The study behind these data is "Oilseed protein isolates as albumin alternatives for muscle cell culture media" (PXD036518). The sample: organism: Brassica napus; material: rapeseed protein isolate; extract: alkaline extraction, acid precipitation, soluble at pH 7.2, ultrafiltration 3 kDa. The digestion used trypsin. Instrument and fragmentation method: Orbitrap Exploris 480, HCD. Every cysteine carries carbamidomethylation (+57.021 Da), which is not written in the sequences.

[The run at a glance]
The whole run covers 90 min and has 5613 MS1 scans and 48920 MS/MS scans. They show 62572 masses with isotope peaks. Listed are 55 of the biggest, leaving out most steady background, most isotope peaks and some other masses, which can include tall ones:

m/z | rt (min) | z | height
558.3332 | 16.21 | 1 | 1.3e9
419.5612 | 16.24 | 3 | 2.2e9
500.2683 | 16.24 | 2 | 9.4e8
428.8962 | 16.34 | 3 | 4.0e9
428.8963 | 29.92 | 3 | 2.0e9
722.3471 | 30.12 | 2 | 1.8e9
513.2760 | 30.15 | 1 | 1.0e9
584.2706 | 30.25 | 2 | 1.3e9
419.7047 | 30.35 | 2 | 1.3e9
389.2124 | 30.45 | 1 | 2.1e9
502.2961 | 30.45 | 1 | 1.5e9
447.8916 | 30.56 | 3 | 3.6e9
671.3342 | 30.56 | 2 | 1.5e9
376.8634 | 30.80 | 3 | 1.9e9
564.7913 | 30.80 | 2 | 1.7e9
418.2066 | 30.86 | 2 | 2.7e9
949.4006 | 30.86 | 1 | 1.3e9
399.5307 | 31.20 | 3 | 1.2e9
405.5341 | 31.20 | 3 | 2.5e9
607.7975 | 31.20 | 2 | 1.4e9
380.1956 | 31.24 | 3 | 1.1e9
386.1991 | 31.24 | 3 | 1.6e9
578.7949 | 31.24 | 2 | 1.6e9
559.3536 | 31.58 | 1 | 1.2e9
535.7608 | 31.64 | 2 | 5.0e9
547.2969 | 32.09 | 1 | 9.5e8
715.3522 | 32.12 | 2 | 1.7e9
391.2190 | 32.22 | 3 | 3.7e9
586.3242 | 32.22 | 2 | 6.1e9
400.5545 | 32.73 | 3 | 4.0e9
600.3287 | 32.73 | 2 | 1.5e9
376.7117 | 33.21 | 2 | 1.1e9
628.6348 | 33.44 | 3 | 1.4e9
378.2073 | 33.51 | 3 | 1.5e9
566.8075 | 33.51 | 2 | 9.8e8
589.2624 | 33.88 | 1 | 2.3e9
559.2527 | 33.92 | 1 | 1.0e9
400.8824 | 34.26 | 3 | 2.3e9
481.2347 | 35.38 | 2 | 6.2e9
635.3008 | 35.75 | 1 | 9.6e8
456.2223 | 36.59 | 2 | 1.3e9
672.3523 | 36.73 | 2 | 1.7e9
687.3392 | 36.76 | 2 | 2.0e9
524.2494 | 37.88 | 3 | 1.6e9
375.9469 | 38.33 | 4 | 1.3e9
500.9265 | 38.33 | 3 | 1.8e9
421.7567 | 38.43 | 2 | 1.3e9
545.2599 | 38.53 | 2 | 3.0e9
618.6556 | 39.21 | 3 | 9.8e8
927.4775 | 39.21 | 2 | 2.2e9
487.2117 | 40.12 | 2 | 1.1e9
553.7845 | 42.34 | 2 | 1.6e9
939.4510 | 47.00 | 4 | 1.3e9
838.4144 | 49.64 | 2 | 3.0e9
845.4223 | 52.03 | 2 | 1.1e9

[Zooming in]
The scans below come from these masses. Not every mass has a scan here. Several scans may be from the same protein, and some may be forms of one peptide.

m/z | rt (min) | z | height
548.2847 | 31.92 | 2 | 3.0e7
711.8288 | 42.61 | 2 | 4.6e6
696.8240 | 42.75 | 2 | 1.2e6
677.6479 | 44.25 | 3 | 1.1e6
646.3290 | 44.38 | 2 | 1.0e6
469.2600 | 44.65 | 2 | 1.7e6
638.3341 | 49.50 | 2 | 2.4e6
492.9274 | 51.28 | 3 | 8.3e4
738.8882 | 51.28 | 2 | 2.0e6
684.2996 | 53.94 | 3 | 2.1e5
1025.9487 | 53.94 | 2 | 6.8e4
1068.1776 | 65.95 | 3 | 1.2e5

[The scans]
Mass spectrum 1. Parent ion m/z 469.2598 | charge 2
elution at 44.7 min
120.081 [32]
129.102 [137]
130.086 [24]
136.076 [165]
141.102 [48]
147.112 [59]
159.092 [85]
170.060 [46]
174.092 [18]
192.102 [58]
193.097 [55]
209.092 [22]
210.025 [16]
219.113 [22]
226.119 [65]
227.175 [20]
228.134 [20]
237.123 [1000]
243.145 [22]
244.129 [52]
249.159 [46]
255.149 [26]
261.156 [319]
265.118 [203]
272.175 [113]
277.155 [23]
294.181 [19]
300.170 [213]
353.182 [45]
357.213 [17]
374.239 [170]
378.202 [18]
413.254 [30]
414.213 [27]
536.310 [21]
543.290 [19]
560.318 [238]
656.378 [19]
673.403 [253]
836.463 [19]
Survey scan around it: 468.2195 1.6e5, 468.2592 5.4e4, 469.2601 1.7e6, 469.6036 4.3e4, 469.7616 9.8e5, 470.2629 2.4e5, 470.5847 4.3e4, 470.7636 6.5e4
Interpreted peaks: 129.102: y1-H2O+, 130.086: y1-NH3+, 136.076: Imm-Y, 147.112: y1+, 159.092: Imm-W, 228.134: int IN, 237.123: a2+, 243.145: y2-H2O+, 244.129: y2-NH3+, 249.159: int YI-CO, 261.156: y2+, 265.118: b2+, 272.175: int IW-CO, 277.155: int YI, 300.170: int IW, 357.213: y3-NH3+, 374.239: y3+, 378.202: b3+, 413.254: int IWI, 414.213: int WIN, 543.290: y4-NH3+, 560.318: y4+, 656.378: y5-NH3+, 673.403: y5+, 836.463: y6+
Candidate: TYIWINK
Confidence: 99%
Close rivals: -

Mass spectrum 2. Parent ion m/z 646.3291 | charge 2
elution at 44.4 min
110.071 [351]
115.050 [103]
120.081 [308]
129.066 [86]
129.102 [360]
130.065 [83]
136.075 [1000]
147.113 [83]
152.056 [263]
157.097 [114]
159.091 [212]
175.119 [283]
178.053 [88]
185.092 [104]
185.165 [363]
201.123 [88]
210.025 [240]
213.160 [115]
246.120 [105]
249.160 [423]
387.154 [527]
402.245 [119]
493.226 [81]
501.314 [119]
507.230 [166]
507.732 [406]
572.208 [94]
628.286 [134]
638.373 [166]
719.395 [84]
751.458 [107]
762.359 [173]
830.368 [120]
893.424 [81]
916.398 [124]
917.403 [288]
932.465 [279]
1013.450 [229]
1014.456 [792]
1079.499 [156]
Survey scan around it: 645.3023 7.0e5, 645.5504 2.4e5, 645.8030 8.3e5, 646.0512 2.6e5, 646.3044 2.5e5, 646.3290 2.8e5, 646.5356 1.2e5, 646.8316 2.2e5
Interpreted peaks: 175.119: y1+, 185.165: a2+, 213.160: b2+, 762.359: y6+, 932.465: y8+, 1079.499: y9+
Candidate: VIM(ox)GLTDEELR
Confidence: 90%
Close rivals: -

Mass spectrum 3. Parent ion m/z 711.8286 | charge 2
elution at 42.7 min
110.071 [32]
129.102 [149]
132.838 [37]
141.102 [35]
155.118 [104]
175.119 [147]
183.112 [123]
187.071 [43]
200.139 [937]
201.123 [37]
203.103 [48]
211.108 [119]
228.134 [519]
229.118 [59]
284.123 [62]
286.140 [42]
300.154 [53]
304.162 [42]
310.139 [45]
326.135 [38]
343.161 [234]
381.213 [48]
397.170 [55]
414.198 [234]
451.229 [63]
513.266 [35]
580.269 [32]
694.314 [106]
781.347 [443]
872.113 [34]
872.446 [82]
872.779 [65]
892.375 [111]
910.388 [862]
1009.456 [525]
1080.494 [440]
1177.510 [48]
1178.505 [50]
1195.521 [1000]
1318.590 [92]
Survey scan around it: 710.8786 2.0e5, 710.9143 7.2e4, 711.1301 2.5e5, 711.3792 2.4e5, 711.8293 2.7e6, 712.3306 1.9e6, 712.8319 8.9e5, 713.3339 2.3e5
Interpreted peaks: 175.119: y1+, 187.071: int DA, 200.139: a2+, 201.123: int LD-CO, 211.108: b2-NH3+, 228.134: b2+, 229.118: int LD, 286.140: int DAV, 300.154: int LDA, 304.162: y2+, 326.135: b3-NH3+, 343.161: b3+, 397.170: b4-NH3+, 414.198: b4+, 451.229: y3+, 513.266: b5+, 580.269: y4+, 694.314: y5+, 781.347: y6+, 892.375: y7-H2O+, 910.388: y7+, 1009.456: y8+, 1080.494: y9+, 1177.510: y10-H2O+, 1178.505: y10-H2O+ isotope, 1195.521: y10+
Candidate: NLDAVESNEFER
Confidence: 99%
Close rivals: -

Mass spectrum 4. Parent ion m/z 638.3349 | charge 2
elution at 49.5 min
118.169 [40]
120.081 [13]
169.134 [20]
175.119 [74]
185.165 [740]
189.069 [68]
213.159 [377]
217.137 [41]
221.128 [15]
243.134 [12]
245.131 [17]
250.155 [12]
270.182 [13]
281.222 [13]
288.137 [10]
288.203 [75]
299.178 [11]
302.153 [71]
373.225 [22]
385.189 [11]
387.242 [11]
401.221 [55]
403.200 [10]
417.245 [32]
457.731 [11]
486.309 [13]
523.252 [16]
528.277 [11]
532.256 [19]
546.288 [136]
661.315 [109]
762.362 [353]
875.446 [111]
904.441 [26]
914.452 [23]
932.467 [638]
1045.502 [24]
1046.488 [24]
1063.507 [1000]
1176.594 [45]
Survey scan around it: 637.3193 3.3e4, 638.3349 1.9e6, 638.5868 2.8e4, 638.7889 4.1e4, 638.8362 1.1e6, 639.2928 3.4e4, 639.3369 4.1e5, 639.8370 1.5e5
Compared with scan 2, the neutral mass is about 15.99 Da lighter. Shared peaks include scan 2's b2+, y1+, y6+ and y8+. Shifted by that mass: that scan's y9+ to 1063.507.
Interpreted peaks: 175.119: y1+, 185.165: a2+, 189.069: int MG, 213.159: b2+, 217.137: int IM-CO, 243.134: int EL, 245.131: int IM, 288.203: y2+, 302.153: int IMG, 373.225: a4+, 401.221: b4+, 403.200: int MGLT, 417.245: y3+, 457.731: y8-H2O++, 523.252: y9-H2O++, 528.277: y4-H2O+, 532.256: y9++, 546.288: y4+, 661.315: y5+, 762.362: y6+, 875.446: y7+, 914.452: y8-H2O+, 932.467: y8+, 1045.502: y9-H2O+, 1046.488: y9-NH3+, 1063.507: y9+, 1176.594: y10+
Candidate: VIMGLTDEELR
Confidence: 99%
Close rivals: -

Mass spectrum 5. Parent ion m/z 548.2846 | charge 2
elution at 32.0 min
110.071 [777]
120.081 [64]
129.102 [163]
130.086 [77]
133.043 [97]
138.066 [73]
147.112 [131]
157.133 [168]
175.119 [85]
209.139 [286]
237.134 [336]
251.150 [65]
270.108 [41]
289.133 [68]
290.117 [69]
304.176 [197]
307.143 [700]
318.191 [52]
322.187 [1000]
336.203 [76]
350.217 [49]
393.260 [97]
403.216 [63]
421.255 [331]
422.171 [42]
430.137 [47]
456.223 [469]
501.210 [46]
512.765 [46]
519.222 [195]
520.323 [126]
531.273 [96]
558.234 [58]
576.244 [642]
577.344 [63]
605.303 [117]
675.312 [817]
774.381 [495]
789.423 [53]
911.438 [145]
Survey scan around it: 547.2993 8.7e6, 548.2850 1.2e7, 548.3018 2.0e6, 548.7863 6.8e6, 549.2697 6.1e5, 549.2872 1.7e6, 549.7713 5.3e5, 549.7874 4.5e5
Interpreted peaks: 110.071: Imm-H, 129.102: y1-H2O+, 130.086: y1-NH3+, 133.043: Imm-C(cam), 147.112: y1+, 157.133: a2+, 209.139: int HV-CO, 237.134: int HV, 251.150: int LH, 270.108: int GPD, 289.133: y2-H2O+, 290.117: y2-NH3+, 304.176: b3-H2O+, 307.143: y2+, 322.187: b3+, 336.203: int HVV, 350.217: int LHV, 393.260: a4+, 421.255: b4+, 422.171: y3+, 430.137: int GPDC, 456.223: y8++, 501.210: y4-H2O+, 512.765: y9++, 519.222: y4+, 520.323: b5+, 558.234: y5-H2O+, 576.244: y5+, 577.344: b6+, 675.312: y6+, 774.381: y7+, 789.423: b8+, 911.438: y8+
Candidate: ALHVVGPDCK
Confidence: 99%
Close rivals: -

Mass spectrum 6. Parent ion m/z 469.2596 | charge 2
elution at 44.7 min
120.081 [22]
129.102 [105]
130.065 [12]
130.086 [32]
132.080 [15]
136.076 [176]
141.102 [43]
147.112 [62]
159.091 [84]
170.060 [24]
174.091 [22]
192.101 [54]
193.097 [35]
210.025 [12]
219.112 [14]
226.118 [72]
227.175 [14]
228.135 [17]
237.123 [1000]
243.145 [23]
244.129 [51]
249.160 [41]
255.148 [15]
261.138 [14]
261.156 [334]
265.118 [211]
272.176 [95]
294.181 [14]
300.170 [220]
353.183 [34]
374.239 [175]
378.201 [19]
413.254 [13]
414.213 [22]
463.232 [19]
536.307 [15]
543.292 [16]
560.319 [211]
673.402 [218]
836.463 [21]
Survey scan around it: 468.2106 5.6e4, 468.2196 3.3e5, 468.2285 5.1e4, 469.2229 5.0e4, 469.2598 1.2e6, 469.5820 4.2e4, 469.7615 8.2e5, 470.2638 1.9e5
Same precursor as scan 1 and at about the same time. Shared peaks include that scan's b2+, b3+, y1+, y2+, y3+, y4+, y5+ and y6+.
Interpreted peaks: 129.102: y1-H2O+, 130.086: y1-NH3+, 136.076: Imm-Y, 147.112: y1+, 159.091: Imm-W, 228.135: int IN, 237.123: a2+, 243.145: y2-H2O+, 244.129: y2-NH3+, 261.156: y2+, 265.118: b2+, 272.176: int IW-CO, 300.170: int IW, 374.239: y3+, 378.201: b3+, 413.254: int IWI, 414.213: int WIN, 463.232: int YIW, 543.292: y4-NH3+, 560.319: y4+, 673.402: y5+, 836.463: y6+
Candidate: TYIWINK
Confidence: 99%
Close rivals: -

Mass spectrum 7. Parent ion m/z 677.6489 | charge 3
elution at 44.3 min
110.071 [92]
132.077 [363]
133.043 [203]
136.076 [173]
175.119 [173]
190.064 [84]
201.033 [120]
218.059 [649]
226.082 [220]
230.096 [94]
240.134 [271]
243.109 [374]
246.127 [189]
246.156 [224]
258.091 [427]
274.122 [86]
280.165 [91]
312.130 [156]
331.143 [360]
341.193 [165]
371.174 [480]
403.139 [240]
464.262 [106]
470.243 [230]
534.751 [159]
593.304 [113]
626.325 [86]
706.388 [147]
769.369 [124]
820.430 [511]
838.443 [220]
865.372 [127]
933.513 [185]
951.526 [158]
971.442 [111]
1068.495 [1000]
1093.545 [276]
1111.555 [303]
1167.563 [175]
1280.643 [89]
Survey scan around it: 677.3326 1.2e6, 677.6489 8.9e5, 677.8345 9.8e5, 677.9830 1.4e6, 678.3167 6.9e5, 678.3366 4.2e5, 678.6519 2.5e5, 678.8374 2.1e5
Interpreted peaks: 110.071: Imm-H, 133.043: Imm-C(cam), 136.076: Imm-Y, 190.064: a2+, 218.059: b2+, 331.143: b3+, 341.193: y3+, 371.174: int PCI, 470.243: int PCIV, 534.751: y10++, 626.325: y6+, 769.369: y14++, 971.442: y9+, 1068.495: y10+, 1167.563: y11+, 1280.643: y12+
Candidate: GCLYPCIVPSEEGEVHGK
Confidence: 99%
Close rivals: -

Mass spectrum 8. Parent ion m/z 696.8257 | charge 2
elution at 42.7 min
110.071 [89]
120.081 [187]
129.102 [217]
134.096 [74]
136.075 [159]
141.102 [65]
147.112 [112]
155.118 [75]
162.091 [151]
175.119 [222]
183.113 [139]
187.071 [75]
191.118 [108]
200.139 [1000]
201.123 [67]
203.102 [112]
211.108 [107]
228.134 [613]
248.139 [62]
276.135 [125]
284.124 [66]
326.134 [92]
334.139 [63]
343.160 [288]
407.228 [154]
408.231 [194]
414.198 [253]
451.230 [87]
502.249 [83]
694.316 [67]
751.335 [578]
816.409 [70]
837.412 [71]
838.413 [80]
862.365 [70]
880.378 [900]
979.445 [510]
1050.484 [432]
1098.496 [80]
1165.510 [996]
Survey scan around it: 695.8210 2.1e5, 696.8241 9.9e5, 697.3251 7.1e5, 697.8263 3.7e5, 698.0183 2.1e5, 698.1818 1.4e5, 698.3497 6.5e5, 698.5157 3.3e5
Interpreted peaks: 120.081: Imm-F, 175.119: y1+, 187.071: int DA, 200.139: a2+, 211.108: b2-NH3+, 228.134: b2+, 326.134: b3-NH3+, 343.160: b3+, 414.198: b4+, 451.230: y3+, 694.316: y5+, 751.335: y6+, 862.365: y7-H2O+, 880.378: y7+, 979.445: y8+, 1050.484: y9+, 1165.510: y10+
Candidate: NLDAVEGNEFER
Confidence: 99%
Close rivals: -

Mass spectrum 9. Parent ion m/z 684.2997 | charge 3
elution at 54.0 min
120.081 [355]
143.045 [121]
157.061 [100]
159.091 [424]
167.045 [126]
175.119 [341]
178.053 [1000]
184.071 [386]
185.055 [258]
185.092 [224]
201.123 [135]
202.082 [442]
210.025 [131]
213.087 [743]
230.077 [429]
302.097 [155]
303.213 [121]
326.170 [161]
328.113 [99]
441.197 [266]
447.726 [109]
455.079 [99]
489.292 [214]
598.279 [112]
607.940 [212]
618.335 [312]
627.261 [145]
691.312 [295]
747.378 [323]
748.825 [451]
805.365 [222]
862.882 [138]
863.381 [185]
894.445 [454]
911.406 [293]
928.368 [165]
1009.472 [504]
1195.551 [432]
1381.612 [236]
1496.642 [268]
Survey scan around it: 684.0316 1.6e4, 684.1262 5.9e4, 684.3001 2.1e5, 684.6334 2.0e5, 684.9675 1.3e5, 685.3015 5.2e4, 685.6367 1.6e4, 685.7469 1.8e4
Interpreted peaks: 120.081: Imm-F, 159.091: Imm-W, 175.119: y1+, 185.092: int DP-CO, 202.082: a2+, 213.087: int DP, 230.077: b2+, 302.097: int DGE, 303.213: y2+, 326.170: int PDL, 328.113: int DPD, 441.197: int DPDL, 447.726: y6++, 489.292: y3+, 598.279: y8++, 607.940: y14+++, 618.335: y4+, 627.261: int PDLDGE, 691.312: y10++, 747.378: y5+, 748.825: y11++, 805.365: y12++, 862.882: y13++, 863.381: y13++ isotope, 894.445: y6+, 911.406: y14++, 1009.472: y7+, 1195.551: y8+, 1381.612: y10+, 1496.642: y11+
Candidate: NDPDLDGEWDFEEWKR
Confidence: 99%
Close rivals: -

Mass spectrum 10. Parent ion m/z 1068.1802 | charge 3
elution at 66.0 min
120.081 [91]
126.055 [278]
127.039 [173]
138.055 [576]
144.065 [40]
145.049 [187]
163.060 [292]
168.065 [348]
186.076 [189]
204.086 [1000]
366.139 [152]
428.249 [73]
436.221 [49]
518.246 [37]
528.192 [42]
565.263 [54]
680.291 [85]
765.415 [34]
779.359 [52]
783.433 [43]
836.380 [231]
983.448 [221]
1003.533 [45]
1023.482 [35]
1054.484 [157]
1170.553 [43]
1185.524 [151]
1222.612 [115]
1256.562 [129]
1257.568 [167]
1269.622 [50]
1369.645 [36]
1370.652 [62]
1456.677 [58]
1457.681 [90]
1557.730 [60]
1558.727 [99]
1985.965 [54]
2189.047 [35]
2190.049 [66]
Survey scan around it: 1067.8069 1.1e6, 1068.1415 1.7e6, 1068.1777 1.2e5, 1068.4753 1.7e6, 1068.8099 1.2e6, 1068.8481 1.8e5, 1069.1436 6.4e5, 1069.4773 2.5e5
Interpreted peaks: 120.081: Imm-F, 1023.482: b10+, 1170.553: b11+, 1222.612: y10+, 1269.622: b12+, 1558.727: b15-H2O+
Candidate: (ac)-SSSGAQLHNVFVYGSFQEPDVTYVMLER
Confidence: 60%
Close rivals: something else (40%)

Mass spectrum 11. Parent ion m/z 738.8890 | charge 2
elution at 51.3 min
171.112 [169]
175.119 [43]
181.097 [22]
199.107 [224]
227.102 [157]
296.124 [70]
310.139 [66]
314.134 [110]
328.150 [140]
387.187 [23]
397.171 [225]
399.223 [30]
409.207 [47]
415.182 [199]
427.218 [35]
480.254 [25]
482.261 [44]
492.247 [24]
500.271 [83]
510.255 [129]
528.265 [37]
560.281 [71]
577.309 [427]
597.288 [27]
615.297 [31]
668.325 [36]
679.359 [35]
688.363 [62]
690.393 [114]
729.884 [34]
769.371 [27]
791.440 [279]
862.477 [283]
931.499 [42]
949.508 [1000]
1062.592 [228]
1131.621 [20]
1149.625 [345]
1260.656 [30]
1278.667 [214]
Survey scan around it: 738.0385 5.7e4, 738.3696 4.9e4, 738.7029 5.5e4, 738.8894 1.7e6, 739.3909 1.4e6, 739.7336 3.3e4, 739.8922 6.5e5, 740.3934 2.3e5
Interpreted peaks: 171.112: a2+, 175.119: y1+, 181.097: b2-H2O+, 199.107: b2+, 227.102: int PE, 296.124: int PES-H2O, 310.139: b3-H2O+, 314.134: int PES, 328.150: b3+, 387.187: a4+, 397.171: b4-H2O+, 415.182: b4+, 427.218: int PESI, 480.254: y4+, 500.271: a5+, 510.255: b5-H2O+, 528.265: b5+, 560.281: y5-NH3+, 577.309: y5+, 597.288: b6-H2O+, 615.297: b6+, 668.325: b7-H2O+, 679.359: y13-H2O++, 688.363: y13++, 690.393: y6+, 729.884: prec-H2O++, 769.371: b8-H2O+, 791.440: y7+, 862.477: y8+, 931.499: y9-H2O+, 949.508: y9+, 1062.592: y10+, 1131.621: y11-H2O+, 1149.625: y11+, 1260.656: y12-H2O+, 1278.667: y12+
Candidate: TPESISATLPGFTR
Confidence: 99%
Close rivals: -

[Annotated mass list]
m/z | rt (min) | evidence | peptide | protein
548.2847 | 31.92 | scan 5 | ALHVVGPDCK | a variant or close relative of Peroxiredoxin (A0A816L1W2)
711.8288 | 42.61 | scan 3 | NLDAVESNEFER | Putative gamma-glutamylcyclotransferase (A0A078FBA0)
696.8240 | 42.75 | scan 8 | NLDAVEGNEFER | a variant or close relative of Putative gamma-glutamylcyclotransferase (A0A078FBA0)
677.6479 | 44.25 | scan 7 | GCLYPCIVPSEEGEVHGK | Putative gamma-glutamylcyclotransferase (A0A078FBA0)
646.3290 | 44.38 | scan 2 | VIM(ox)GLTDEELR | Putative gamma-glutamylcyclotransferase (A0A078FBA0)
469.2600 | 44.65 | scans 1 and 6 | TYIWINK | Putative gamma-glutamylcyclotransferase (A0A078FBA0)
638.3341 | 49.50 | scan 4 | VIMGLTDEELR | Putative gamma-glutamylcyclotransferase (A0A078FBA0)
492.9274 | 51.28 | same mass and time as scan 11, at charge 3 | TPESISATLPGFTR | Putative gamma-glutamylcyclotransferase (A0A078FBA0)
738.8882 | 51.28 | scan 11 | TPESISATLPGFTR | Putative gamma-glutamylcyclotransferase (A0A078FBA0)
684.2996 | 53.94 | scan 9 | NDPDLDGEWDFEEWKR | Putative gamma-glutamylcyclotransferase (A0A078FBA0)
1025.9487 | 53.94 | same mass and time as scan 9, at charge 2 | NDPDLDGEWDFEEWKR | Putative gamma-glutamylcyclotransferase (A0A078FBA0)
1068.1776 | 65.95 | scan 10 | (ac)-SSSGAQLHNVFVYGSFQEPDVTYVMLER (uncertain) | Putative gamma-glutamylcyclotransferase (A0A078FBA0), if the peptide is right

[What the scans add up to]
- Scans 1, 2, 3, 4, 6, 7, 8, 9 and 11: 7 peptides of Putative gamma-glutamylcyclotransferase (BnaC06g12680D, A0A078FBA0) or of its close relatives. Scan 10 may belong here too.